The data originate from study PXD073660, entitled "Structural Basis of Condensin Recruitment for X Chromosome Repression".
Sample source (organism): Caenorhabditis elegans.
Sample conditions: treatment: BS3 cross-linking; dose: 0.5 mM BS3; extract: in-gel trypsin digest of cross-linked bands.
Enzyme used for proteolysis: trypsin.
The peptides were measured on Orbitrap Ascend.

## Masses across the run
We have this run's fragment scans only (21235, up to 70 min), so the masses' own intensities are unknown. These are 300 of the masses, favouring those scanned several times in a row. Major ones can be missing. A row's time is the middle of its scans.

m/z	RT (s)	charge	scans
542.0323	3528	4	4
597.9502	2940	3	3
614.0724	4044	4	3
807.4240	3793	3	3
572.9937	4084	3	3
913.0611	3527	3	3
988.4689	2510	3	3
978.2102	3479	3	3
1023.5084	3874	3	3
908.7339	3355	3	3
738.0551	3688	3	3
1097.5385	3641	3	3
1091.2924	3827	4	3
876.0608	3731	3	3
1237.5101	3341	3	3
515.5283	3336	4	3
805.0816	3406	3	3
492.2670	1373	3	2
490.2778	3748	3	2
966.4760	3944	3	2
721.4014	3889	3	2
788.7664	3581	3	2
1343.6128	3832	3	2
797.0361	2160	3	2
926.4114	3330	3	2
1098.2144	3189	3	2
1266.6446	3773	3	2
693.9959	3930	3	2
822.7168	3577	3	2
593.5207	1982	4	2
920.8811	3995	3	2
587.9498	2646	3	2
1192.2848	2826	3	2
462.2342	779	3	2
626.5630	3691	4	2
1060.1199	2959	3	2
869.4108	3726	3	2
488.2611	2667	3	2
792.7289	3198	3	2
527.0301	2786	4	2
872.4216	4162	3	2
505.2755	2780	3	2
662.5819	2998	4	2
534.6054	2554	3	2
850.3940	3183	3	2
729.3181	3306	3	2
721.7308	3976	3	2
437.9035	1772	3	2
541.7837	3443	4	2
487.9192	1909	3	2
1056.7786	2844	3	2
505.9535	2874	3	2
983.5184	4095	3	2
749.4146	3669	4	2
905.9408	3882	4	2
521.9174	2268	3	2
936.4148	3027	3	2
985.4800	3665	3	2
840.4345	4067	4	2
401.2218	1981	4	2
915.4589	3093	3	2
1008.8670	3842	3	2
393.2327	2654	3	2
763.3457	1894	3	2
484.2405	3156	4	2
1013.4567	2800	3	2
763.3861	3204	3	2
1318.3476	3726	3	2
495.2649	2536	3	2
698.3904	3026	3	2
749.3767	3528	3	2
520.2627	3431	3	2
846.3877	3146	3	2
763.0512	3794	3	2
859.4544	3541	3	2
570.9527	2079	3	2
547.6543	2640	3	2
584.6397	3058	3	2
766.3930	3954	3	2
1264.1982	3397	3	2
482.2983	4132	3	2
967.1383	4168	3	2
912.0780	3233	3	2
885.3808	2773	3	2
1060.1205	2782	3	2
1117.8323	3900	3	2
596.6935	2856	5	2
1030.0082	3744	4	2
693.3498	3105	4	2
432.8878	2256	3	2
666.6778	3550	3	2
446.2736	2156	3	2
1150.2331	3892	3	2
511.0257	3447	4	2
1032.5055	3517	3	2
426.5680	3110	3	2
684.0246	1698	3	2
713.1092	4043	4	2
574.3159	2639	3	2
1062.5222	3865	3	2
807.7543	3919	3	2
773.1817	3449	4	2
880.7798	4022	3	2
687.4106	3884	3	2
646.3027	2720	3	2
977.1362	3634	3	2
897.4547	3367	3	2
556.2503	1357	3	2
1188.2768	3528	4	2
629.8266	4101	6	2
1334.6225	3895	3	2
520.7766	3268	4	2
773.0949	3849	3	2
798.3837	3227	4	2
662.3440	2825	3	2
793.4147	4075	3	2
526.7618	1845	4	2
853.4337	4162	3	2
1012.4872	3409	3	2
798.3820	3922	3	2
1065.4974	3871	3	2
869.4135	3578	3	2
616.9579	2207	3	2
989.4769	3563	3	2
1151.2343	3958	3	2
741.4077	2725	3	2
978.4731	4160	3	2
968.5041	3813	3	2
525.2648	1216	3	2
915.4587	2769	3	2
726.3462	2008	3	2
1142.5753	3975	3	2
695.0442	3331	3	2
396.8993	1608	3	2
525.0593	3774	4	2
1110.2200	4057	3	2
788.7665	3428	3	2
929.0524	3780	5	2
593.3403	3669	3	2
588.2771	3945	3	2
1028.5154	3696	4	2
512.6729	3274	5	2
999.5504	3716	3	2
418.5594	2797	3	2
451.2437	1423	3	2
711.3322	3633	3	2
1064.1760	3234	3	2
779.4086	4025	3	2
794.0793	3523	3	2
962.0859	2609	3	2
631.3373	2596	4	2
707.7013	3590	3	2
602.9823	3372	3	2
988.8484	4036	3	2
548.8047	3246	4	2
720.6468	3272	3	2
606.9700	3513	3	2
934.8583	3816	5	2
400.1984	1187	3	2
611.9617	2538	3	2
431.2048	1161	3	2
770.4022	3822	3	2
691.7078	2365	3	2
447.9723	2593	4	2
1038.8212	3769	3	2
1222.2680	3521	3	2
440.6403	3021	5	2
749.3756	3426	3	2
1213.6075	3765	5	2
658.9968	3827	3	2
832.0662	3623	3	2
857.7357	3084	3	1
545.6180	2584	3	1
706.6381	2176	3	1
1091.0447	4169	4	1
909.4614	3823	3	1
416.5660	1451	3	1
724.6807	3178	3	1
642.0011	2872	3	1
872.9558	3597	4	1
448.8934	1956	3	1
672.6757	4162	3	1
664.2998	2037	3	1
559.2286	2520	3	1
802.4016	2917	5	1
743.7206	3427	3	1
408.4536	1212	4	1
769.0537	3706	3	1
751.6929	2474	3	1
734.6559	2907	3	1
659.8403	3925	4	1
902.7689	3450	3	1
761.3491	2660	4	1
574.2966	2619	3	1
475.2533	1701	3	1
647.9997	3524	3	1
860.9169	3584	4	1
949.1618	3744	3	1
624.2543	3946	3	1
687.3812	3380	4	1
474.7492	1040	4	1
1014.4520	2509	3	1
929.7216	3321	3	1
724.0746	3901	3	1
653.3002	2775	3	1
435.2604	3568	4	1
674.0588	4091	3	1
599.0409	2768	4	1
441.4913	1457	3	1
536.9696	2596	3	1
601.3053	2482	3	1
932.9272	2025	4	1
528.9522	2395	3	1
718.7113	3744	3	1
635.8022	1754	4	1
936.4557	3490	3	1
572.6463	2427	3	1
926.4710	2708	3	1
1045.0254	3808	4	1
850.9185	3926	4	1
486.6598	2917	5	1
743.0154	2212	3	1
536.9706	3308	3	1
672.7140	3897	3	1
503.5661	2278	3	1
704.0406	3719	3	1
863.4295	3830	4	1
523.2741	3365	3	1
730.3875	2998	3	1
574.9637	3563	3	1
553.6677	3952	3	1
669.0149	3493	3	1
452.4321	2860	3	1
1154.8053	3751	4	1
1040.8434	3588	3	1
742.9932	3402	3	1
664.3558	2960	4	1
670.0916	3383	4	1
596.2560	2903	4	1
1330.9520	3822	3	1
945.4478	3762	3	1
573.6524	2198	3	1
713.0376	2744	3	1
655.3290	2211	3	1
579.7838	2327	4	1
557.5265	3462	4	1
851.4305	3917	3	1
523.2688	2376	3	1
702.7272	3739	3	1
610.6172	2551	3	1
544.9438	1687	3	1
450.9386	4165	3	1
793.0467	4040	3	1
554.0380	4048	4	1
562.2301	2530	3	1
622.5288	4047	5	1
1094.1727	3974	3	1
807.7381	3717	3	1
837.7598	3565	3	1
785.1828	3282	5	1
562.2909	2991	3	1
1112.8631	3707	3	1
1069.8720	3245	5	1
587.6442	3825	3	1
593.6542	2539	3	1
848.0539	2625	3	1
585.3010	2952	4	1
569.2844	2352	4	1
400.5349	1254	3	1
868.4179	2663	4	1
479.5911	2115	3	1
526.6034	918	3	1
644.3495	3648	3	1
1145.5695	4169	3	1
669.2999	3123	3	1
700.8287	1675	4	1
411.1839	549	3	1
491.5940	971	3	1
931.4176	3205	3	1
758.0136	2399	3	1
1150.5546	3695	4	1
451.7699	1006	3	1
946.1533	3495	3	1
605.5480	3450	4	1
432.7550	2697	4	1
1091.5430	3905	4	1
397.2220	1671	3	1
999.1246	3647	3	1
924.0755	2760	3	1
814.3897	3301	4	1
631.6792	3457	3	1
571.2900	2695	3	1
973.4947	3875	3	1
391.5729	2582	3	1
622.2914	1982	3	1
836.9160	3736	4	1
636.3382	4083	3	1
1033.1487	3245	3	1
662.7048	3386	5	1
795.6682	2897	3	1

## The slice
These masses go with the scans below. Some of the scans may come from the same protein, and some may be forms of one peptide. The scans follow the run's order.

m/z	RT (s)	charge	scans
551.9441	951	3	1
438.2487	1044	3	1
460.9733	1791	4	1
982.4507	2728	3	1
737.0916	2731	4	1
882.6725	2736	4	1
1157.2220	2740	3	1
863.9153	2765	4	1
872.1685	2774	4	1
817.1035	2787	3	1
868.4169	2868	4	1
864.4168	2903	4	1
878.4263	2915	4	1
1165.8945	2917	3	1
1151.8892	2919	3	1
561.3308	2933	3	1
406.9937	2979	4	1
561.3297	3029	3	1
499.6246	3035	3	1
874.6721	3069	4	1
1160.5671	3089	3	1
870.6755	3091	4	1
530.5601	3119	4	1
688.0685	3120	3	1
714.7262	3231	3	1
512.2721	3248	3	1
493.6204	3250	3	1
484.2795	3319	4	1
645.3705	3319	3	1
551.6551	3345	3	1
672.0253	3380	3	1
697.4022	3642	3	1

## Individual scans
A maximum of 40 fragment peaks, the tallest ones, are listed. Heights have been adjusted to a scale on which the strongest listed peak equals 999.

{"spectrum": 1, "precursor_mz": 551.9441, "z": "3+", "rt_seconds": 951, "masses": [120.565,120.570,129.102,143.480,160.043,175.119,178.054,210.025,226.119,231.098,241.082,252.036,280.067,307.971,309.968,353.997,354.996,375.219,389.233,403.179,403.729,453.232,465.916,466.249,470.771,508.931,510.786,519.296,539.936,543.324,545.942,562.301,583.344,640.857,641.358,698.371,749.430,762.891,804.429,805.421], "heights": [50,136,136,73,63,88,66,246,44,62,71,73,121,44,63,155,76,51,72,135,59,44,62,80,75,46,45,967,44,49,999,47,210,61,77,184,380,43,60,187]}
Interpreted peaks: 175.119 = y1, 543.324 = y5, 470.771 = y9 2+, 519.296 = y10 2+, 583.344 = y11 2+, 640.857 = y12 2+, 698.371 = y13 2+, 465.916 = y13 3+, 762.891 = y14 2+, 508.931 = y14 3+, 510.786 = y10-NH3 2+, 241.082 = b2-H2O, 231.098 = a2, 545.942 = precursor-H2O 3+, 466.249 = y13 3+ isotope, 641.358 = y12 2+ isotope
Top hit: EEDDKPGPSRPATVR (confidence 99%)

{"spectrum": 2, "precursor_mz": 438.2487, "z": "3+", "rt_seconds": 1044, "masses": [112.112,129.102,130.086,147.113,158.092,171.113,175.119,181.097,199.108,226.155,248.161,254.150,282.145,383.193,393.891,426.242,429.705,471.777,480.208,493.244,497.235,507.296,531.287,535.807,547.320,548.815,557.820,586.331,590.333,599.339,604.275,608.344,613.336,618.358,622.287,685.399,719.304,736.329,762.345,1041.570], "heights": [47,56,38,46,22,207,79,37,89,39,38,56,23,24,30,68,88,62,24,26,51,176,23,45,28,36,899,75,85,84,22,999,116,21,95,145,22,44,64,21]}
Interpreted peaks: 175.119 = y1, 685.399 = y7, 471.777 = y9 2+, 507.296 = y10 2+, 557.820 = y11 2+, 608.344 = y12 2+, 199.108 = b2, 158.092 = y1-NH3, 548.815 = y11-H2O 2+, 599.339 = y12-H2O 2+, 181.097 = b2-H2O, 282.145 = b3-H2O, 171.113 = a2
Top hit: PTTATRPTAVAAR (confidence 99%)

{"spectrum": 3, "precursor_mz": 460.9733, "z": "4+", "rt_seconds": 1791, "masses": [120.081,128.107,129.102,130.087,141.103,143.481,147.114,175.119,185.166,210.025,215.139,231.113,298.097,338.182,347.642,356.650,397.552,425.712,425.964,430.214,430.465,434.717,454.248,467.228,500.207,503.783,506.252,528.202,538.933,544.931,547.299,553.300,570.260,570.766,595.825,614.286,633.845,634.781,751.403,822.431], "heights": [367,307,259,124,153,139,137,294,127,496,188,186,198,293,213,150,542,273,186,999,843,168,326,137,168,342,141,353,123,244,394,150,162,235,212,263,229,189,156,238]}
Interpreted peaks: no ion series assigned
Top hit: no reliable match

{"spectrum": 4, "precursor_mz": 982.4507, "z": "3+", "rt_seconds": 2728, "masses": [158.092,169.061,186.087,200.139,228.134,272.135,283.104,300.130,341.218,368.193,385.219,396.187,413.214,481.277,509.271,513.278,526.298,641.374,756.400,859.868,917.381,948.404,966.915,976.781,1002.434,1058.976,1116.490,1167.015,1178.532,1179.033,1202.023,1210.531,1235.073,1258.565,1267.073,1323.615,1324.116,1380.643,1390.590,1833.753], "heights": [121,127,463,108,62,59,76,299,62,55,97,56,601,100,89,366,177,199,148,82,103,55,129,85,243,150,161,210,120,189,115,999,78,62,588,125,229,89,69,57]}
Interpreted peaks: 513.278 = y5, 641.374 = y6, 756.400 = y7, 1390.590 = y12, 859.868 = y15 2+, 1833.753 = y16, 917.381 = y16 2+, 966.915 = y17 2+, 1002.434 = y18 2+, 1058.976 = y19 2+, 1116.490 = y20 2+, 1167.015 = y21 2+, 1210.531 = y22 2+, 1267.073 = y23 2+, 1323.615 = y24 2+, 1380.643 = y25 2+, 186.087 = b2, 300.130 = b3, 413.214 = b4, 526.298 = b5, 1178.532 = y22-CH4SO 2+, 1202.023 = y22-NH3 2+, 1235.073 = y23-CH4SO 2+, 1258.565 = y23-NH3 2+, 169.061 = b2-NH3, 283.104 = b3-NH3, 396.187 = b4-NH3, 509.271 = b5-NH3, 158.092 = a2, 272.135 = a3, 385.219 = a4, 976.781 = precursor-NH3 3+, 200.139 = internal-NL-CO, 228.134 = internal-NL, 341.218 = internal-NLI, 1179.033 = y22-CH4SO 2+ isotope, 1324.116 = y24 2+ isotope
Top hit: NANLISTDIAVDNDVNM(ox)EEDDKPGPSR (confidence 99%)

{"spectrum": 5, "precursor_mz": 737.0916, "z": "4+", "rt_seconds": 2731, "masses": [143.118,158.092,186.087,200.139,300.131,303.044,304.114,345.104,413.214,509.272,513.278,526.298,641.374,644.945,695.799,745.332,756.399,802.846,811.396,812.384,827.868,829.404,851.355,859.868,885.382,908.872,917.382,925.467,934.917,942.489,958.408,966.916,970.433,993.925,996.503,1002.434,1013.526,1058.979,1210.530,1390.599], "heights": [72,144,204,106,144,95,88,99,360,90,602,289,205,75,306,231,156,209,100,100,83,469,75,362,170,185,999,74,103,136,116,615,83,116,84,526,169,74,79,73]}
The same neutral mass as scan 4, in a different charge state and at about the same time. Shared peaks include that scan's y7, y12, y15 2+, y16 2+, y17 2+, y18 2+, y19 2+ and y22 2+.
Interpreted peaks: 513.278 = y5, 641.374 = y6, 756.399 = y7, 1390.599 = y12, 695.799 = y12 2+, 745.332 = y13 2+, 802.846 = y14 2+, 859.868 = y15 2+, 917.382 = y16 2+, 966.916 = y17 2+, 644.945 = y17 3+, 1002.434 = y18 2+, 1058.979 = y19 2+, 1210.530 = y22 2+, 186.087 = b2, 300.131 = b3, 413.214 = b4, 526.298 = b5, 829.404 = b8, 942.489 = b9, 1013.526 = b10, 827.868 = y15-CH4SO 2+, 851.355 = y15-NH3 2+, 885.382 = y16-CH4SO 2+, 908.872 = y16-NH3 2+, 934.917 = y17-CH4SO 2+, 958.408 = y17-NH3 2+, 970.433 = y18-CH4SO 2+, 993.925 = y18-NH3 2+, 509.272 = b5-NH3, 811.396 = b8-H2O, 812.384 = b8-NH3, 925.467 = b9-NH3, 996.503 = b10-NH3, 158.092 = a2, 304.114 = internal-STD, 345.104 = internal-DND
Top hit: NANLISTDIAVDNDVNM(ox)EEDDKPGPSR (confidence 99%)

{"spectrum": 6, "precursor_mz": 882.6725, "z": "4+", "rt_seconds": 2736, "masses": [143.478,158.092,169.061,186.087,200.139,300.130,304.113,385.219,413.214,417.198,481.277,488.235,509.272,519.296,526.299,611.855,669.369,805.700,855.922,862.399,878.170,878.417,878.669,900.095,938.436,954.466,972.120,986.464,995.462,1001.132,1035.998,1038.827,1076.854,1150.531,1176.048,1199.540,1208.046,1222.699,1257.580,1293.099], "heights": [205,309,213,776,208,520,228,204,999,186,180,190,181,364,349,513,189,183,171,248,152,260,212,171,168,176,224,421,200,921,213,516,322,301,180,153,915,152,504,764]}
Interpreted peaks: 519.296 = y10 2+, 1076.854 = y29 3+, 186.087 = b2, 300.130 = b3, 413.214 = b4, 526.299 = b5, 385.219 = y7-NH3 2+, 1199.540 = y21-H2O 2+, 169.061 = b2-NH3, 509.272 = b5-NH3, 158.092 = a2, 878.170 = precursor-H2O 4+, 878.417 = precursor-NH3 4+, 304.113 = internal-STD, 417.198 = internal-ISTD, 878.669 = precursor-NH3 4+ isotope
Top hit: NANLISTDIAVDNDVNM(ox)EEDDK(cm)PGPSRPATVR (confidence 30%)

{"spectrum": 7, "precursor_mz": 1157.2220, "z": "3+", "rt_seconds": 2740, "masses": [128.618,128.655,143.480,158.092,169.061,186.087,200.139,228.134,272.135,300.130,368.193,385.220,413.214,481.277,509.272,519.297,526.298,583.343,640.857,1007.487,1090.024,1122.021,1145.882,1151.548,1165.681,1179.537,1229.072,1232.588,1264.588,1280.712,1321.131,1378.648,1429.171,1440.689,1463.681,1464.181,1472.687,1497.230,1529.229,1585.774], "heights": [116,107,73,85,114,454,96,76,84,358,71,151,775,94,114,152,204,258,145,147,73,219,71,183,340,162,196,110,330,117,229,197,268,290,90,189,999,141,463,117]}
Relative to scan 5, the neutral mass is about 524.31 Da heavier. The peaks in common include that scan's b2, b3, b4 and b5. Shifted by that mass, divided by the ion's charge: that scan's y6 to 1165.681 (y11 here), y7 to 1280.712 (y12 here), y13 2+ to 1007.487 (y18 2+ here), y15 2+ to 1122.021 (y20 2+ here), y16 2+ to 1179.537 (y21 2+ here).
Interpreted peaks: 519.297 = y10 2+, 1165.681 = y11, 583.343 = y11 2+, 1280.712 = y12, 640.857 = y12 2+, 1007.487 = y18 2+, 1122.021 = y20 2+, 1179.537 = y21 2+, 1229.072 = y22 2+, 1264.588 = y23 2+, 1321.131 = y24 2+, 1378.648 = y25 2+, 1429.171 = y26 2+, 1472.687 = y27 2+, 1529.229 = y28 2+, 1585.774 = y29 2+, 186.087 = b2, 300.130 = b3, 413.214 = b4, 526.298 = b5, 1464.181 = b27 2+, 385.220 = y7-NH3 2+, 1090.024 = y20-CH4SO 2+, 1232.588 = y23-CH4SO 2+, 1440.689 = y27-CH4SO 2+, 1463.681 = y27-H2O 2+, 1497.230 = y28-CH4SO 2+, 169.061 = b2-NH3, 509.272 = b5-NH3, 158.092 = a2, 272.135 = a3, 1151.548 = precursor-NH3 3+, 200.139 = internal-NL-CO, 228.134 = internal-NL
Top hit: NANLISTDIAVDNDVNM(ox)EEDDKPGPSRPATVR (confidence 99%)

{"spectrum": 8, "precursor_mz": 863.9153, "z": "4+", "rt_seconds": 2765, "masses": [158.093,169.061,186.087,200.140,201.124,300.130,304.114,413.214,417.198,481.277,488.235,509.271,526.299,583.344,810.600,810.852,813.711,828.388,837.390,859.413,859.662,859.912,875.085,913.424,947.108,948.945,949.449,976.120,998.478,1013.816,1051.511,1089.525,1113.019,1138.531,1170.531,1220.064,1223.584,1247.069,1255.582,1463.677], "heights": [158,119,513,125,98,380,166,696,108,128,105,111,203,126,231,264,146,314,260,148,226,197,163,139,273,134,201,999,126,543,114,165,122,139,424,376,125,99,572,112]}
Interpreted peaks: 583.344 = y11 2+, 186.087 = b2, 300.130 = b3, 413.214 = b4, 526.299 = b5, 1247.069 = y23-H2O 2+, 169.061 = b2-NH3, 509.271 = b5-NH3, 158.093 = a2, 859.413 = precursor-H2O 4+, 859.662 = precursor-NH3 4+, 304.114 = internal-STD, 417.198 = internal-ISTD, 859.912 = precursor-NH3 4+ isotope
Top hit: NANLISTDIAVDNDVN(-nh3)M(ox)EEDDKPGPSRPATVR (confidence 30%)

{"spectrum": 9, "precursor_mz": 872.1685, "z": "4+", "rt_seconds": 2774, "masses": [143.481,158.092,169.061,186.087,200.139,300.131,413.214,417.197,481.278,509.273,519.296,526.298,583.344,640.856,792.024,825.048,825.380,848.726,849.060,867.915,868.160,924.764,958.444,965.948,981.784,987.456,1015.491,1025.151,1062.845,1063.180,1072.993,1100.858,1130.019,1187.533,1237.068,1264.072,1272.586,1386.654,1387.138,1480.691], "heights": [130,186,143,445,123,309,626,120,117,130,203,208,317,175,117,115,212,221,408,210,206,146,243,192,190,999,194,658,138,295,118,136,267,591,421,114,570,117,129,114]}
Compared with scan 7, the neutral mass is about 16.00 Da heavier. The peaks in common include that scan's b2, b3, b4, b5, y10 2+, y11 2+ and y12 2+. Moved by the same mass, divided by the ion's charge: scan 7's y18 2+ to 1015.491, y20 2+ to 1130.019, y21 2+ to 1187.533, y22 2+ to 1237.068, y23 2+ to 1272.586.
Interpreted peaks: 519.296 = y10 2+, 583.344 = y11 2+, 640.856 = y12 2+, 965.948 = y17 2+, 1015.491 = y18 2+, 1072.993 = y19 2+, 1130.019 = y20 2+, 1187.533 = y21 2+, 792.024 = y21 3+, 1237.068 = y22 2+, 825.048 = y22 3+, 1272.586 = y23 2+, 848.726 = y23 3+, 924.764 = y25 3+, 958.444 = y26 3+, 1480.691 = y27 2+, 987.456 = y27 3+, 1025.151 = y28 3+, 1062.845 = y29 3+, 1100.858 = y30 3+, 186.087 = b2, 300.131 = b3, 413.214 = b4, 526.298 = b5, 981.784 = b27 3+, 1264.072 = y23-NH3 2+, 169.061 = b2-NH3, 509.273 = b5-NH3, 158.092 = a2, 867.915 = precursor-NH3 4+, 417.197 = internal-ISTD, 825.380 = y22 3+ isotope, 849.060 = y23 3+ isotope, 868.160 = precursor-NH3 4+ isotope, 1063.180 = y29 3+ isotope
Top hit: NANLISTDIAVDNDVNM(diox)EEDDKPGPSRPATVR (confidence 85%)

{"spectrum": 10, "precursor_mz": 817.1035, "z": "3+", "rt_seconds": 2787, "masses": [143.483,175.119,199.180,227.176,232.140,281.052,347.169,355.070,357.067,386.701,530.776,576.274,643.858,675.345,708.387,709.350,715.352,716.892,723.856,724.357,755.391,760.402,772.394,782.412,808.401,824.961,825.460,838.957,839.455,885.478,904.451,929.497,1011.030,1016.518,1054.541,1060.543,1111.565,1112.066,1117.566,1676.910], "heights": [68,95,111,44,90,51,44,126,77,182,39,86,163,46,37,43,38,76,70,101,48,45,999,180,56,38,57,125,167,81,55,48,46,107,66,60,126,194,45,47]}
Interpreted peaks: 175.119 = y1, 885.478 = y7, 1676.910 = y14, 838.957 = y14 2+, 1111.565 = y19 2+, 227.176 = b2, 675.345 = b6, 772.394 = b7, 199.180 = a2, 839.455 = y14 2+ isotope, 1112.066 = y19 2+ isotope
Top hit: LIETSMPTVLSMLFNTEPLRR with an M+1 precursor (confidence 65%)

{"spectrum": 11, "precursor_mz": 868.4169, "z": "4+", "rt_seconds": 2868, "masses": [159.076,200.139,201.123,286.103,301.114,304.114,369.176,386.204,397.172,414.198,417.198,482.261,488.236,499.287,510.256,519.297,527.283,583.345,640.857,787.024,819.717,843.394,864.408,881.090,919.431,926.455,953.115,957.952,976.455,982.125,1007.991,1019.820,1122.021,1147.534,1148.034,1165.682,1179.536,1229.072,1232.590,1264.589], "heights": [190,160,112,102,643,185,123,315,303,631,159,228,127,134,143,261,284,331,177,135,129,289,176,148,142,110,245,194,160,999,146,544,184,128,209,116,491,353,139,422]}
Compared with scan 7, this peptide measures about 0.99 Da heavier. Shared peaks include that scan's y10 2+, y11, y11 2+, y12 2+, y20 2+, y21 2+, y22 2+ and y23 2+. Shifted by that mass: scan 7's b4 to 414.198, b5 to 527.283.
Interpreted peaks: 519.297 = y10 2+, 1165.682 = y11, 583.345 = y11 2+, 640.857 = y12 2+, 957.952 = y17 2+, 1122.021 = y20 2+, 1179.536 = y21 2+, 1229.072 = y22 2+, 819.717 = y22 3+, 1264.589 = y23 2+, 843.394 = y23 3+, 881.090 = y24 3+, 919.431 = y25 3+, 953.115 = y26 3+, 982.125 = y27 3+, 1019.820 = y28 3+, 301.114 = b3, 414.198 = b4, 527.283 = b5, 1147.534 = y21-CH4SO 2+, 1232.590 = y23-CH4SO 2+, 397.172 = b4-NH3, 510.256 = b5-NH3, 926.455 = b9-NH3, 386.204 = a4, 499.287 = a5, 201.123 = internal-IS, 286.103 = internal-STD-H2O, 304.114 = internal-STD, 417.198 = internal-ISTD, 1148.034 = y21-CH4SO 2+ isotope
Top hit: NAN(deam)LISTDIAVDNDVNM(ox)EEDDKPGPSRPATVR (confidence 55%); alternatively N(deam)ANLISTDIAVDNDVNM(ox)EEDDKPGPSRPATVR (confidence 30%)
Too few site-determining ions to place the modification firmly.

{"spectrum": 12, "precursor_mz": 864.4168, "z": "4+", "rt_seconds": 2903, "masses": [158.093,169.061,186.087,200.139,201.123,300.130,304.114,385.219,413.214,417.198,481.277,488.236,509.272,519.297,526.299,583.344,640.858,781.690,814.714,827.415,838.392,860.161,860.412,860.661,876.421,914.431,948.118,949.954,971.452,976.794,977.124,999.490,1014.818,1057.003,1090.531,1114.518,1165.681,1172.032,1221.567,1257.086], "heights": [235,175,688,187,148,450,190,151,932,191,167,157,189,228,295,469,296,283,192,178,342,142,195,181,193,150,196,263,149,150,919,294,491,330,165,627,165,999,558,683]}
Against scan 7, this peptide measures about 15.01 Da lighter. Shared peaks include that scan's b2, b3, b4, b5, y10 2+, y11, y11 2+ and y12 2+. Shifted by that mass, divided by the ion's charge: that scan's y20 2+ to 1114.518, y21 2+ to 1172.032, y22 2+ to 1221.567, y23 2+ to 1257.086.
Interpreted peaks: 519.297 = y10 2+, 1165.681 = y11, 583.344 = y11 2+, 640.858 = y12 2+, 827.415 = y15 2+, 949.954 = y17 2+, 999.490 = y18 2+, 1057.003 = y19 2+, 1114.518 = y20 2+, 1172.032 = y21 2+, 781.690 = y21 3+, 1221.567 = y22 2+, 814.714 = y22 3+, 1257.086 = y23 2+, 838.392 = y23 3+, 914.431 = y25 3+, 948.118 = y26 3+, 977.124 = y27 3+, 1014.818 = y28 3+, 1090.531 = y30 3+, 186.087 = b2, 300.130 = b3, 413.214 = b4, 526.299 = b5, 971.452 = b27 3+, 385.219 = y7-NH3 2+, 169.061 = b2-NH3, 509.272 = b5-NH3, 158.093 = a2, 860.161 = precursor-NH3 4+, 201.123 = internal-IS, 304.114 = internal-STD, 417.198 = internal-ISTD, 860.412 = precursor-NH3 4+ isotope, 860.661 = precursor-NH3 4+ 2nd isotope
Top hit: NANLISTDIAVDN(deam)DVNMEEDDKPGPSRPATVR (confidence 98%)

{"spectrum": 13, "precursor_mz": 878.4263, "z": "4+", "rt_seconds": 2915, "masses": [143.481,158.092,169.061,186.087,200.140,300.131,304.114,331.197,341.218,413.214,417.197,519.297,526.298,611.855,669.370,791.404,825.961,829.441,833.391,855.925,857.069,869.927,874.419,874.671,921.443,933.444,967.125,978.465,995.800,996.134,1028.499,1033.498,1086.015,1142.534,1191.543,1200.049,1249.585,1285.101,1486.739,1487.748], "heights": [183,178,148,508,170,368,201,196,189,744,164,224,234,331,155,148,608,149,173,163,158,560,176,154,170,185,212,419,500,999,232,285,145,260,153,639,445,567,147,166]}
Interpreted peaks: 519.297 = y10 2+, 611.855 = y11 2+, 669.370 = y12 2+, 791.404 = y14 2+, 855.925 = y15 2+, 921.443 = y16 2+, 978.465 = y17 2+, 1142.534 = y20 2+, 1200.049 = y21 2+, 1249.585 = y22 2+, 833.391 = y22 3+, 1285.101 = y23 2+, 857.069 = y23 3+, 995.800 = y27 3+, 1033.498 = y28 3+, 186.087 = b2, 300.131 = b3, 413.214 = b4, 526.298 = b5, 1191.543 = y21-NH3 2+, 169.061 = b2-NH3, 158.092 = a2, 304.114 = internal-STD, 341.218 = internal-NLI, 417.197 = internal-ISTD, 996.134 = y27 3+ isotope
Top hit: NANLISTDIAVDNDVNMEEDDK(cam)PGPSRPATVR (confidence 40%)

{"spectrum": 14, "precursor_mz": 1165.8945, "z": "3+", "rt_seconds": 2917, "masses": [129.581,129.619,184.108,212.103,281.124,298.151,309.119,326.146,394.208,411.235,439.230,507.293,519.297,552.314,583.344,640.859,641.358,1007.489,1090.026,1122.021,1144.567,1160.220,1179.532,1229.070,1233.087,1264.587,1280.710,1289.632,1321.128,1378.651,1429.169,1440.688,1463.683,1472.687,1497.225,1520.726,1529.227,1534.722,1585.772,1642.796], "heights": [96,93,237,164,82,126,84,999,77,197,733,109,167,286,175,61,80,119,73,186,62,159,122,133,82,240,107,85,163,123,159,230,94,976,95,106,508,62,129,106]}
Interpreted peaks: 519.297 = y10 2+, 583.344 = y11 2+, 1280.710 = y12, 640.859 = y12 2+, 1007.489 = y18 2+, 1122.021 = y20 2+, 1179.532 = y21 2+, 1229.070 = y22 2+, 1264.587 = y23 2+, 1321.128 = y24 2+, 1378.651 = y25 2+, 1429.169 = y26 2+, 1472.687 = y27 2+, 1529.227 = y28 2+, 1585.772 = y29 2+, 1642.796 = y30 2+, 212.103 = b2, 326.146 = b3, 439.230 = b4, 552.314 = b5, 1090.026 = y20-CH4SO 2+, 1440.688 = y27-CH4SO 2+, 1463.683 = y27-H2O 2+, 1497.225 = y28-CH4SO 2+, 1520.726 = y28-NH3 2+, 309.119 = b3-NH3, 184.108 = a2, 298.151 = a3, 411.235 = a4, 1144.567 = precursor-CH4SO 3+, 1160.220 = precursor-NH3 3+, 641.358 = y12 2+ isotope
Top hit: (+26)-NANLISTDIAVDNDVNM(ox)EEDDKPGPSRPATVR (confidence 40%)

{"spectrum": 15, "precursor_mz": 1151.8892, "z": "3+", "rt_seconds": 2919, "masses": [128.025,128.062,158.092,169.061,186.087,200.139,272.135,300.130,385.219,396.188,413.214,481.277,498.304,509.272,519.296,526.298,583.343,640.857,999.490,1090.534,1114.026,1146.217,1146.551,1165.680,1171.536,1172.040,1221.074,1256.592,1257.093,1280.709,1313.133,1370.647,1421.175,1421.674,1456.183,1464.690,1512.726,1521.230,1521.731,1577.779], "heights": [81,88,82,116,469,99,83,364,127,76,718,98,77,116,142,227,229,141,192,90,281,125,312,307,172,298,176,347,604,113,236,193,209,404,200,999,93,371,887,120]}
Compared with scan 12, this peptide measures about 0.99 Da lighter. The peaks in common include scan 12's b3, b4, b5, y10 2+, y11, y11 2+, y12 2+ and y18 2+. Moved by the same mass, divided by the ion's charge: scan 12's y20 2+ to 1114.026, y21 2+ to 1171.536, y22 2+ to 1221.074, y23 2+ to 1256.592.
Interpreted peaks: 519.296 = y10 2+, 1165.680 = y11, 583.343 = y11 2+, 1280.709 = y12, 640.857 = y12 2+, 999.490 = y18 2+, 1114.026 = y20 2+, 1171.536 = y21 2+, 1221.074 = y22 2+, 1256.592 = y23 2+, 1313.133 = y24 2+, 1370.647 = y25 2+, 1421.175 = y26 2+, 1464.690 = y27 2+, 1521.230 = y28 2+, 1577.779 = y29 2+, 186.087 = b2, 300.130 = b3, 413.214 = b4, 526.298 = b5, 1456.183 = b27 2+, 385.219 = y7-NH3 2+, 1512.726 = y28-NH3 2+, 169.061 = b2-NH3, 396.188 = b4-NH3, 509.272 = b5-NH3, 158.092 = a2, 272.135 = a3, 498.304 = a5, 1146.217 = precursor-NH3 3+, 1146.551 = precursor-NH3 3+ isotope, 1172.040 = y21 2+ isotope, 1257.093 = y23 2+ isotope, 1421.674 = y26 2+ isotope, 1521.731 = y28 2+ isotope
Top hit: NANLISTDIAVDNDVNMEEDDKPGPSRPATVR (confidence 99%)

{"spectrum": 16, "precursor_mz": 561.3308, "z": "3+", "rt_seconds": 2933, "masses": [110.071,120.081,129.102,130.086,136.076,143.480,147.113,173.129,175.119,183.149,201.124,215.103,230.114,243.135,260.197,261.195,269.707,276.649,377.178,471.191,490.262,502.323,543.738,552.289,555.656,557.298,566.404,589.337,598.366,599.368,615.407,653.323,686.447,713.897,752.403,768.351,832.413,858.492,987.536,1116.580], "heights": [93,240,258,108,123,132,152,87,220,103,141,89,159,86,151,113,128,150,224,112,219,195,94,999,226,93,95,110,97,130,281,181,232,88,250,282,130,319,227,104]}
Interpreted peaks: 147.113 = y1, 260.197 = y2, 502.323 = y4, 615.407 = y5, 686.447 = y6, 858.492 = y7, 987.536 = y8, 1116.580 = y9, 129.102 = b2 2+, 566.404 = b5, 130.086 = y1-NH3, 490.262 = b8-NH3 2+, 555.656 = precursor-NH3 3+
Top hit: KKPLVEED(cam)ALEILK (confidence 65%); alternatively KKPLVEE(cam)DALEILK (confidence 5%)
Too few site-determining ions to place the modification firmly.

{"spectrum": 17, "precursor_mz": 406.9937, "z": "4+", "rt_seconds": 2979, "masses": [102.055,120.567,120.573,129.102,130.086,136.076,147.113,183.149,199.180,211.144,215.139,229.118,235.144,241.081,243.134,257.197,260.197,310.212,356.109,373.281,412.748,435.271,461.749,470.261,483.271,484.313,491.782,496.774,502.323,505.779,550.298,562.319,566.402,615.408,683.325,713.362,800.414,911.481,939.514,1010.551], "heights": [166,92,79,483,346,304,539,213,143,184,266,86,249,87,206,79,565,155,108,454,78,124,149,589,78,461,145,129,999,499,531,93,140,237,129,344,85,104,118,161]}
Interpreted peaks: 147.113 = y1, 260.197 = y2, 373.281 = y3, 502.323 = y4, 615.408 = y5, 257.197 = b2, 129.102 = b2 2+, 566.402 = b5, 412.748 = b7 2+, 939.514 = b8, 470.261 = b8 2+, 1010.551 = b9, 505.779 = b9 2+, 562.319 = b10 2+, 130.086 = y1-NH3, 484.313 = y4-H2O, 461.749 = b8-NH3 2+, 496.774 = b9-H2O 2+, 183.149 = internal-PL-CO, 211.144 = internal-PL, 215.139 = internal-LE-CO, 229.118 = internal-VE, 243.134 = internal-LE, 310.212 = internal-PLV, 683.325 = internal-PLVEED, 102.055 = imm(E)
Top hit: KKPLVEEDALEILK (confidence 99%)

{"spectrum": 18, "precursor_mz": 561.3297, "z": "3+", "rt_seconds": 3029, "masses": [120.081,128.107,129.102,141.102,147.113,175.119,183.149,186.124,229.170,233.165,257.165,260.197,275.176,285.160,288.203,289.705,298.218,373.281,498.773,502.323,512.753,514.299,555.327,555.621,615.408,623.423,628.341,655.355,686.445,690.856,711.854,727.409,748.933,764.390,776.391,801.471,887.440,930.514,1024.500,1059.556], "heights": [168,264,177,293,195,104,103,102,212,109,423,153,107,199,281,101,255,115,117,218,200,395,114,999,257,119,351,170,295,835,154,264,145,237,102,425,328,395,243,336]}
Interpreted peaks: 147.113 = y1, 260.197 = y2, 373.281 = y3, 502.323 = y4, 615.408 = y5, 686.445 = y6, 801.471 = y7, 930.514 = y8, 1059.556 = y9, 748.933 = y13 2+, 186.124 = b1, 623.423 = b5, 498.773 = b8 2+, 655.355 = b11 2+, 129.102 = y1-H2O, 555.327 = precursor-H2O 3+
Top hit: (cam)-KKPLVEEDALEILK (confidence 45%); alternatively K(cam)KPLVEEDALEILK (confidence 45%)
Too few site-determining ions to place the modification firmly.

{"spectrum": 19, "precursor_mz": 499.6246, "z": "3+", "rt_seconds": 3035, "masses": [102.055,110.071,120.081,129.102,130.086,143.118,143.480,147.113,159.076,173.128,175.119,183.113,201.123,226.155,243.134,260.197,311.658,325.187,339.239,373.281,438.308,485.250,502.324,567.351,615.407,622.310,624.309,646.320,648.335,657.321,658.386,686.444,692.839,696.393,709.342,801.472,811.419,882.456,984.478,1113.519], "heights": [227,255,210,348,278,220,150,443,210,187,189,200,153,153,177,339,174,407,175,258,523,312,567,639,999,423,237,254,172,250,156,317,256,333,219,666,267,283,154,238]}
Compared with scan 17, this peptide measures about 128.09 Da lighter. The peaks in common include scan 17's y1, y2, y3, y4 and y5. Shifted by that mass: scan 17's b5 to 438.308 (b4 here), b8 to 811.419 (b7 here), b9 to 882.456 (b8 here).
Interpreted peaks: 147.113 = y1, 260.197 = y2, 373.281 = y3, 502.324 = y4, 615.407 = y5, 686.444 = y6, 801.472 = y7, 226.155 = b2, 339.239 = b3, 438.308 = b4, 567.351 = b5, 696.393 = b6, 811.419 = b7, 882.456 = b8, 129.102 = y1-H2O, 130.086 = y1-NH3, 243.134 = internal-LE, 102.055 = imm(E)
Top hit: KPLVEEDALEILK (confidence 99%)

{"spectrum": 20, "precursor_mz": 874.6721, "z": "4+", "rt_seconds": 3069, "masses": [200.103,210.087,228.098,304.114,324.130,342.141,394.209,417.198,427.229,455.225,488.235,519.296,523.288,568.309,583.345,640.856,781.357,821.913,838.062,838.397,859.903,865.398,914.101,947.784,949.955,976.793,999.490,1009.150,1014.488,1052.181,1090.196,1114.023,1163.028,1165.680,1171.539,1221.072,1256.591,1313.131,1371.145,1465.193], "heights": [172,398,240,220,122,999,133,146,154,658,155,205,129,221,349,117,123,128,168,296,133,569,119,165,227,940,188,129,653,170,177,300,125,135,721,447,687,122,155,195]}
Compared with scan 15, the neutral mass is about 42.01 Da heavier. Shared peaks include that scan's y11 2+, y12 2+, y18 2+, y20 2+, y21 2+, y22 2+, y23 2+ and y24 2+. Moved by the same mass: that scan's b2 to 228.098, b3 to 342.141, b4 to 455.225, b5 to 568.309.
Interpreted peaks: 519.296 = y10 2+, 1165.680 = y11, 583.345 = y11 2+, 640.856 = y12 2+, 949.955 = y17 2+, 999.490 = y18 2+, 1114.023 = y20 2+, 1171.539 = y21 2+, 781.357 = y21 3+, 1221.072 = y22 2+, 1256.591 = y23 2+, 838.062 = y23 3+, 1313.131 = y24 2+, 914.101 = y25 3+, 947.784 = y26 3+, 976.793 = y27 3+, 1014.488 = y28 3+, 1052.181 = y29 3+, 1090.196 = y30 3+, 228.098 = b2, 342.141 = b3, 455.225 = b4, 568.309 = b5, 1163.028 = y21-NH3 2+, 210.087 = b2-H2O, 324.130 = b3-H2O, 200.103 = a2, 427.229 = a4, 304.114 = internal-STD, 417.198 = internal-ISTD, 838.397 = y23 3+ isotope
Top hit: (ac)-NANLISTDIAVDNDVNMEEDDKPGPSRPATVR (confidence 85%)

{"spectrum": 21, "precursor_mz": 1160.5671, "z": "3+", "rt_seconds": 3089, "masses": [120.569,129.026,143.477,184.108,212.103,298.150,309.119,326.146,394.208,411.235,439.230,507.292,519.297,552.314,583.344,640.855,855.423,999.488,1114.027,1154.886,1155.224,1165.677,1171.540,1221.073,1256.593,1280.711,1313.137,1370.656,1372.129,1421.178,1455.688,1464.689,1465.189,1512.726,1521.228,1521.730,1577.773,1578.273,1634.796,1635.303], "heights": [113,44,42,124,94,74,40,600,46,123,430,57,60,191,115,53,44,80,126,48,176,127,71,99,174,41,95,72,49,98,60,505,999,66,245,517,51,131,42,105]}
Interpreted peaks: 519.297 = y10 2+, 1165.677 = y11, 583.344 = y11 2+, 1280.711 = y12, 640.855 = y12 2+, 999.488 = y18 2+, 1114.027 = y20 2+, 1171.540 = y21 2+, 1221.073 = y22 2+, 1256.593 = y23 2+, 1313.137 = y24 2+, 1370.656 = y25 2+, 1421.178 = y26 2+, 1464.689 = y27 2+, 1521.228 = y28 2+, 1577.773 = y29 2+, 1634.796 = y30 2+, 212.103 = b2, 326.146 = b3, 439.230 = b4, 552.314 = b5, 855.423 = b8, 1455.688 = y27-H2O 2+, 1512.726 = y28-NH3 2+, 309.119 = b3-NH3, 184.108 = a2, 298.150 = a3, 411.235 = a4, 1154.886 = precursor-NH3 3+, 1155.224 = precursor-NH3 3+ isotope, 1465.189 = y27 2+ isotope, 1521.730 = y28 2+ isotope, 1578.273 = y29 2+ isotope, 1635.303 = y30 2+ isotope
Top hit: (+26)-NANLISTDIAVDNDVNMEEDDKPGPSRPATVR (confidence 40%)

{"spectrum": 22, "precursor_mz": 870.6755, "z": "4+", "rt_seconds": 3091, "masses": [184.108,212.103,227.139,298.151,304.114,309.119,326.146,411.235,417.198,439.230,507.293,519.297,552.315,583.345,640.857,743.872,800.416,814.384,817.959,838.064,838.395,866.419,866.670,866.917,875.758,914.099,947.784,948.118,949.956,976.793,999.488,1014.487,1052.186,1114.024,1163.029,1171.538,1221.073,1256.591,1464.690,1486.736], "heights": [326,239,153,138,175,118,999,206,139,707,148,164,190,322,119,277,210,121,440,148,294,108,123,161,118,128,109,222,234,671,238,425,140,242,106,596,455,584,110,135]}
Compared with scan 15, this peptide measures about 26.03 Da heavier. Recurring here: scan 15's y11 2+, y12 2+, y18 2+, y20 2+, y21 2+, y22 2+, y23 2+ and y27 2+. Moved by the same mass: scan 15's b4 to 439.230, b5 to 552.315.
Interpreted peaks: 519.297 = y10 2+, 583.345 = y11 2+, 640.857 = y12 2+, 949.956 = y17 2+, 999.488 = y18 2+, 1114.024 = y20 2+, 1171.538 = y21 2+, 1221.073 = y22 2+, 814.384 = y22 3+, 1256.591 = y23 2+, 838.064 = y23 3+, 875.758 = y24 3+, 914.099 = y25 3+, 947.784 = y26 3+, 1464.690 = y27 2+, 976.793 = y27 3+, 1014.487 = y28 3+, 1052.186 = y29 3+, 212.103 = b2, 326.146 = b3, 439.230 = b4, 552.315 = b5, 1163.029 = y21-NH3 2+, 309.119 = b3-NH3, 838.395 = b8-NH3, 184.108 = a2, 298.151 = a3, 411.235 = a4, 866.419 = precursor-NH3 4+, 304.114 = internal-STD, 417.198 = internal-ISTD, 866.670 = precursor-NH3 4+ isotope, 866.917 = precursor-NH3 4+ 2nd isotope, 948.118 = y26 3+ isotope
Top hit: (+26)-NANLISTDIAVDNDVNMEEDDKPGPSRPATVR (confidence 85%)

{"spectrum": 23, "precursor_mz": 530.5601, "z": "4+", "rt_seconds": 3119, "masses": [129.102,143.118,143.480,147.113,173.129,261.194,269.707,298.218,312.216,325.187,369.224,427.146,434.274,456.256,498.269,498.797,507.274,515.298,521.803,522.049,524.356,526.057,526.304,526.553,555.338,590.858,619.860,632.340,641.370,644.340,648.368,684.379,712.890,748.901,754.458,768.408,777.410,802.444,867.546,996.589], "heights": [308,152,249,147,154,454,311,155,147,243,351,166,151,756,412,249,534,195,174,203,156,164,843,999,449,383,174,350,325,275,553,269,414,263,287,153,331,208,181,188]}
Relative to scan 17, this peptide measures about 494.27 Da heavier. Recurring here: scan 17's b2 2+. Moved by the same mass: that scan's y1 to 641.370 (y5 here), y2 to 754.458 (y6 here), y3 to 867.546 (y7 here), y4 to 996.589 (y8 here).
Interpreted peaks: 369.224 = y3, 456.256 = y4, 641.370 = y5, 754.458 = y6, 867.546 = y7, 434.274 = y7 2+, 996.589 = y8, 498.797 = y8 2+, 555.338 = y9 2+, 590.858 = y10 2+, 648.368 = y11 2+, 712.890 = y12 2+, 777.410 = y13 2+, 129.102 = b2 2+, 768.408 = y13-H2O 2+, 526.057 = precursor-H2O 4+, 526.304 = precursor-NH3 4+, 526.553 = precursor-NH3 4+ isotope
Top hit: KKPLVEEDALEILK(cam)SPPR (confidence 90%)

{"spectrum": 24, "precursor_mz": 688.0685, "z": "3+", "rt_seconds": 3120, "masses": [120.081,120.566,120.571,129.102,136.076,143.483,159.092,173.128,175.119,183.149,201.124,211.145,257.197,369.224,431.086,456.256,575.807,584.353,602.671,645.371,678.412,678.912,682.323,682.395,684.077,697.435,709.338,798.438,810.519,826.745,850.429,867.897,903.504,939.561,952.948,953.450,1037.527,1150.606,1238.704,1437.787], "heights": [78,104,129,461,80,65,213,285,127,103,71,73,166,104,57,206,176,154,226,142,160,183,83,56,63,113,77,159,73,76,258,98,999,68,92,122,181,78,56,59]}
Compared with scan 23, the neutral mass is about 57.03 Da lighter. Shared peaks include that scan's b2 2+, y3 and y4. Shifted by that mass: scan 23's y5 to 584.353, y6 to 697.435, y7 to 810.519, y8 to 939.561.
Interpreted peaks: 175.119 = y1, 369.224 = y3, 456.256 = y4, 584.353 = y5, 697.435 = y6, 810.519 = y7, 939.561 = y8, 1238.704 = y11, 798.438 = y14 2+, 903.504 = y16 2+, 602.671 = y16 3+, 645.371 = y17 3+, 257.197 = b2, 129.102 = b2 2+, 678.412 = b6-NH3, 682.395 = precursor-NH3 3+, 183.149 = internal-PL-CO, 211.145 = internal-PL
Top hit: KKPLVEEDALEILKSPPR (confidence 99%)

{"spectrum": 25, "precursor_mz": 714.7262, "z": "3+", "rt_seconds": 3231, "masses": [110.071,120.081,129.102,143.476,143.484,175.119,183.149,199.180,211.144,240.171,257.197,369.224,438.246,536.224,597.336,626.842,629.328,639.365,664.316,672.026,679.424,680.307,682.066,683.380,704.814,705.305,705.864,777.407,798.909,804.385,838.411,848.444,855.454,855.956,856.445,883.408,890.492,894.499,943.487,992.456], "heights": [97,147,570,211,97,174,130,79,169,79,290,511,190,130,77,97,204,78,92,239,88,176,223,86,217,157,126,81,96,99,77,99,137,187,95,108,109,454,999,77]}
Relative to scan 23, this peptide measures about 22.95 Da heavier. The peaks in common include scan 23's b2 2+ and y3. Moved by the same mass: that scan's y5 to 664.316, y6 to 777.407, y7 to 890.492.
Interpreted peaks: 175.119 = y1, 369.224 = y3, 536.224 = y4, 664.316 = y5, 777.407 = y6, 890.492 = y7, 838.411 = y14 2+, 943.487 = y16 2+, 629.328 = y16 3+, 672.026 = y17 3+, 257.197 = b2, 129.102 = b2 2+, 626.842 = b11 2+, 683.380 = b12 2+, 438.246 = y4-H3PO4, 679.424 = y6-H3PO4, 894.499 = y16-H3PO4 2+, 240.171 = b2-NH3, 682.066 = precursor-H3PO4 3+, 183.149 = internal-PL-CO, 211.144 = internal-PL
Top hit: KKPLVEEDALEILKS(ph)PPR (confidence 90%)

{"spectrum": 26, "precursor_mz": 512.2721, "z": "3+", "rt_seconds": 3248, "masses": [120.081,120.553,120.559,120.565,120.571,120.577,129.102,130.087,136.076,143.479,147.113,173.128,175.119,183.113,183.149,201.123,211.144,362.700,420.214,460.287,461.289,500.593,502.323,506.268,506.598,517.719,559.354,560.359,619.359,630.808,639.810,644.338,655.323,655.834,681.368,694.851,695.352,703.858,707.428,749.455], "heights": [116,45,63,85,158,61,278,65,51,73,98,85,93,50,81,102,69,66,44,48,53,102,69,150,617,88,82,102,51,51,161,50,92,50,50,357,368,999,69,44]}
Interpreted peaks: 147.113 = y1, 502.323 = y4, 420.214 = y7 2+, 703.858 = y12 2+, 694.851 = b12 2+, 129.102 = y1-H2O, 130.087 = y1-NH3, 211.144 = b4-NH3 2+, 506.268 = precursor-H2O 3+, 506.598 = precursor-NH3 3+, 695.352 = b12 2+ isotope
Top hit: KPLVEEDALEILK with a calcium ion in place of two protons (+37.947 Da) (unlocalised) (confidence 30%)

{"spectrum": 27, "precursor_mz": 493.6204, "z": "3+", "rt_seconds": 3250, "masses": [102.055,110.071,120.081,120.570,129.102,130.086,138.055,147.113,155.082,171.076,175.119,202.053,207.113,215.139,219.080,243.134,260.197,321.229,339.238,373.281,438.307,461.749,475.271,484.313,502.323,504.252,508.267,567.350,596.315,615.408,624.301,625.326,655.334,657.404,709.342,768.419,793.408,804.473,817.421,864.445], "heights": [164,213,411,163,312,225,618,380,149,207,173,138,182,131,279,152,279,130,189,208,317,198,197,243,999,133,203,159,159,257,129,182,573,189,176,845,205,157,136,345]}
Interpreted peaks: 147.113 = y1, 260.197 = y2, 373.281 = y3, 502.323 = y4, 615.408 = y5, 339.238 = b3, 438.307 = b4, 567.350 = b5, 793.408 = b7, 864.445 = b8, 129.102 = y1-H2O, 130.086 = y1-NH3, 484.313 = y4-H2O, 321.229 = b3-H2O, 102.055 = imm(E)
Top hit: KPLVEED(-h2o)ALEILK (confidence 50%); alternatively KPLVEE(-h2o)DALEILK (confidence 40%)
Too few site-determining ions to place the modification firmly.

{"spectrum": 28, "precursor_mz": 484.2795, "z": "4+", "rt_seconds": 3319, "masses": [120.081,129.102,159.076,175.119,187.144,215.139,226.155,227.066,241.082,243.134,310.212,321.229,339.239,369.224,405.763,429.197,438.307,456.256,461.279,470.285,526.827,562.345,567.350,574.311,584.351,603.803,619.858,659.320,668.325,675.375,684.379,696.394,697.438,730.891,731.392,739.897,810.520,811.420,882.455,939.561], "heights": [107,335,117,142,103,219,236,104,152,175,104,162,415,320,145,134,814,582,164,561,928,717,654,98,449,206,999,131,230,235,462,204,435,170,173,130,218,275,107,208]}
Relative to scan 24, the neutral mass is about 128.09 Da lighter. Shared peaks include scan 24's y1, y3, y4, y5, y6, y7 and y8.
Interpreted peaks: 175.119 = y1, 369.224 = y3, 456.256 = y4, 584.351 = y5, 697.438 = y6, 810.520 = y7, 405.763 = y7 2+, 939.561 = y8, 470.285 = y8 2+, 526.827 = y9 2+, 562.345 = y10 2+, 619.858 = y11 2+, 684.379 = y12 2+, 226.155 = b2, 339.239 = b3, 438.307 = b4, 567.350 = b5, 696.394 = b6, 811.420 = b7, 882.455 = b8, 461.279 = y8-H2O 2+, 675.375 = y12-H2O 2+, 739.897 = y13-H2O 2+, 321.229 = b3-H2O, 215.139 = internal-LE-CO, 243.134 = internal-LE, 310.212 = internal-PLV, 429.197 = internal-EDAL
Top hit: KPLVEEDALEILKSPPR (confidence 99%)

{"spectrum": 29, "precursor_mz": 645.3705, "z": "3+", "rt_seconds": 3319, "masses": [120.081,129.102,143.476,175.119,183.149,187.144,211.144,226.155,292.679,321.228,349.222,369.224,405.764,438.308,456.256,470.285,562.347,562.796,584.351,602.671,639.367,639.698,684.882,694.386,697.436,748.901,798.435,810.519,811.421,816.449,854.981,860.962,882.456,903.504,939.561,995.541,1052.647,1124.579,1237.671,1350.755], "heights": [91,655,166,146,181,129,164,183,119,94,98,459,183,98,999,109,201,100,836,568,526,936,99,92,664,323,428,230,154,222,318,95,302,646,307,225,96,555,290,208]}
Same neutral mass as scan 28, at another charge and at about the same time. Recurring here: scan 28's y4, y5, y6, y7, y7 2+, y8, y8 2+ and y10 2+.
Interpreted peaks: 175.119 = y1, 369.224 = y3, 456.256 = y4, 584.351 = y5, 292.679 = y5 2+, 697.436 = y6, 349.222 = y6 2+, 810.519 = y7, 405.764 = y7 2+, 939.561 = y8, 470.285 = y8 2+, 1052.647 = y9, 562.347 = y10 2+, 748.901 = y13 2+, 798.435 = y14 2+, 854.981 = y15 2+, 903.504 = y16 2+, 602.671 = y16 3+, 226.155 = b2, 438.308 = b4, 811.421 = b7, 882.456 = b8, 995.541 = b9, 1124.579 = b10, 562.796 = b10 2+, 1237.671 = b11, 1350.755 = b12, 321.228 = b3-H2O, 211.144 = b4-NH3 2+, 639.367 = precursor-H2O 3+, 639.698 = precursor-NH3 3+
Top hit: KPLVEEDALEILKSPPR (confidence 99%)

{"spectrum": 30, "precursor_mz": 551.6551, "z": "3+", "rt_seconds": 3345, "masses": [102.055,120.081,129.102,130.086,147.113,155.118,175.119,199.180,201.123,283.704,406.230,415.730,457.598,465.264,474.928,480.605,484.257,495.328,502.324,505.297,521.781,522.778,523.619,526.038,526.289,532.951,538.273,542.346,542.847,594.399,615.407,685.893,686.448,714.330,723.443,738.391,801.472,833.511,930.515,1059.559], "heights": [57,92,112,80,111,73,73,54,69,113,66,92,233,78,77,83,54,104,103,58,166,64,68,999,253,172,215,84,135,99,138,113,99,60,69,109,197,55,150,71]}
Compared with scan 17, this peptide measures about 28.00 Da heavier. Shared peaks include that scan's y1, y4 and y5. Shifted by that mass, divided by the ion's charge: that scan's b5 to 594.399, b8 2+ to 484.257.
Interpreted peaks: 147.113 = y1, 502.324 = y4, 615.407 = y5, 686.448 = y6, 801.472 = y7, 930.515 = y8, 1059.559 = y9, 495.328 = b4, 594.399 = b5, 723.443 = b6, 484.257 = b8 2+, 130.086 = y1-NH3, 129.102 = a1, 102.055 = imm(E)
Top hit: K(fo)KPLVEEDALEILK (confidence 60%); alternatively KK(fo)PLVEEDALEILK (confidence 25%)
Too few site-determining ions to place the modification firmly.

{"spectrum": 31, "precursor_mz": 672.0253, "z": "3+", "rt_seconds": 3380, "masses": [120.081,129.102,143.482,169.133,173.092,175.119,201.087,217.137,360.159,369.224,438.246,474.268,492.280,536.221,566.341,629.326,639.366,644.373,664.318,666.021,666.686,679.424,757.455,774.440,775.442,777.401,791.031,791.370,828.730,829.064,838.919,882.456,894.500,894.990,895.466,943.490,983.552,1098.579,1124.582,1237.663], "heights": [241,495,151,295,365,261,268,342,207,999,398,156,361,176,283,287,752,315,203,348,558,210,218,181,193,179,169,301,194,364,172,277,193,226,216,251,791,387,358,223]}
Compared with scan 29, the neutral mass is about 79.96 Da heavier. Recurring here: that scan's b8, b10, b11, y1 and y3. Shifted by that mass, divided by the ion's charge: that scan's y4 to 536.221, y5 to 664.318, y6 to 777.401, y16 2+ to 943.490, y16 3+ to 629.326.
Interpreted peaks: 175.119 = y1, 369.224 = y3, 536.221 = y4, 664.318 = y5, 777.401 = y6, 943.490 = y16 2+, 629.326 = y16 3+, 882.456 = b8, 1124.582 = b10, 1237.663 = b11, 438.246 = y4-H3PO4, 566.341 = y5-H3PO4, 679.424 = y6-H3PO4, 894.500 = y16-H3PO4 2+, 774.440 = b14-H3PO4 2+, 639.366 = precursor-H3PO4 3+, 666.021 = precursor-H2O 3+
Top hit: KPLVEEDALEILKS(ph)PPR (confidence 99%)

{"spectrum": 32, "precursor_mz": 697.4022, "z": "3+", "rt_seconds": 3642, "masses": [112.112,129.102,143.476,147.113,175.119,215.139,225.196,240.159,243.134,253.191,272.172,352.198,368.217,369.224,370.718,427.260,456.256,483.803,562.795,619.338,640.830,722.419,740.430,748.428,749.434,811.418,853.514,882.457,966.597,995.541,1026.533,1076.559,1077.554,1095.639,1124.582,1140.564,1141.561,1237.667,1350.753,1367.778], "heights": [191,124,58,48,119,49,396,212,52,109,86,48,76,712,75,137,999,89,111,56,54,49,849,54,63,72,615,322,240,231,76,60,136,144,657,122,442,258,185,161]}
Interpreted peaks: 175.119 = y1, 272.172 = y2, 369.224 = y3, 456.256 = y4, 129.102 = b2 2+, 352.198 = y3-NH3
Top hit: KKPLVEEDALEILK(fo)SPPR (confidence 25%); alternatively KK(fo)PLVEEDALEILKSPPR (confidence 10%)
Too few site-determining ions to place the modification firmly.

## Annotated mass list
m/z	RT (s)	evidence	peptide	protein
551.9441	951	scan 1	EEDDKPGPSRPATVR	capg-1
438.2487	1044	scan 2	PTTATRPTAVAAR	capg-1
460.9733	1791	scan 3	unassigned	-
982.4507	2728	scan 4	NANLISTDIAVDNDVNM(ox)EEDDKPGPSR	capg-1
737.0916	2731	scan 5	NANLISTDIAVDNDVNM(ox)EEDDKPGPSR	capg-1
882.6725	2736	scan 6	NANLISTDIAVDNDVNM(ox)EEDDK(cm)PGPSRPATVR (only a guess)	capg-1, if the peptide is right
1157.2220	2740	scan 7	NANLISTDIAVDNDVNM(ox)EEDDKPGPSRPATVR	capg-1
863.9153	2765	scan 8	NANLISTDIAVDNDVN(-nh3)M(ox)EEDDKPGPSRPATVR (only a guess)	capg-1, if the peptide is right
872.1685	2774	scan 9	NANLISTDIAVDNDVNM(diox)EEDDKPGPSRPATVR	capg-1
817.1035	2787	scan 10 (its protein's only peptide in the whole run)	LIETSMPTVLSMLFNTEPLRR with an M+1 precursor (uncertain)	sdc-2, if the peptide is right (rests on one peptide)
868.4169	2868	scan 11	NAN(deam)LISTDIAVDNDVNM(ox)EEDDKPGPSRPATVR (site uncertain)	capg-1
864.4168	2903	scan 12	NANLISTDIAVDN(deam)DVNMEEDDKPGPSRPATVR	capg-1
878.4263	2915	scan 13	NANLISTDIAVDNDVNMEEDDK(cam)PGPSRPATVR (only a guess)	capg-1, if the peptide is right
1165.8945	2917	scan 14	(+26)-NANLISTDIAVDNDVNM(ox)EEDDKPGPSRPATVR (only a guess)	capg-1, if the peptide is right
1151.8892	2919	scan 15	NANLISTDIAVDNDVNMEEDDKPGPSRPATVR	capg-1
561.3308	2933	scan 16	KKPLVEED(cam)ALEILK (uncertain)	capg-1, if the peptide is right
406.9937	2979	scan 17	KKPLVEEDALEILK	capg-1
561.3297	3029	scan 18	(cam)-KKPLVEEDALEILK (site uncertain)	capg-1
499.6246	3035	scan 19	KPLVEEDALEILK	capg-1
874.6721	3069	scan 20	(ac)-NANLISTDIAVDNDVNMEEDDKPGPSRPATVR	capg-1
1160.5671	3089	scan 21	(+26)-NANLISTDIAVDNDVNMEEDDKPGPSRPATVR (only a guess)	capg-1, if the peptide is right
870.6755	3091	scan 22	(+26)-NANLISTDIAVDNDVNMEEDDKPGPSRPATVR	capg-1
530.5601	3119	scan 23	KKPLVEEDALEILK(cam)SPPR	capg-1
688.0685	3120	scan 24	KKPLVEEDALEILKSPPR	capg-1
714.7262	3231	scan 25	KKPLVEEDALEILKS(ph)PPR	capg-1
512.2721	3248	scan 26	KPLVEEDALEILK plus a calcium ion in place of two protons (+37.947 Da), site not determined (only a guess)	capg-1, if the peptide is right
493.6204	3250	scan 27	KPLVEED(-h2o)ALEILK (site uncertain)	capg-1
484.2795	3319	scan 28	KPLVEEDALEILKSPPR	capg-1
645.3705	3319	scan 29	KPLVEEDALEILKSPPR	capg-1
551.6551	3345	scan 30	K(fo)KPLVEEDALEILK (site uncertain)	capg-1
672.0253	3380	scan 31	KPLVEEDALEILKS(ph)PPR	capg-1
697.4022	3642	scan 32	KKPLVEEDALEILK(fo)SPPR (only a guess)	capg-1, if the peptide is right

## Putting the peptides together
- Scans 1, 2, 4, 5, 7, 9, 11, 12, 15, 17, 18, 19, 20, 22, 23, 24, 25, 27, 28, 29, 30 and 31: 8 peptides of Condensin complex subunit capg-1 (capg-1, G5EFJ4). These scans cover residues 1055-1086, 1101-1118 and 1127-1139 of its 1153 residues. Scans 6, 8, 13, 14, 16, 21, 26 and 32 may belong here too.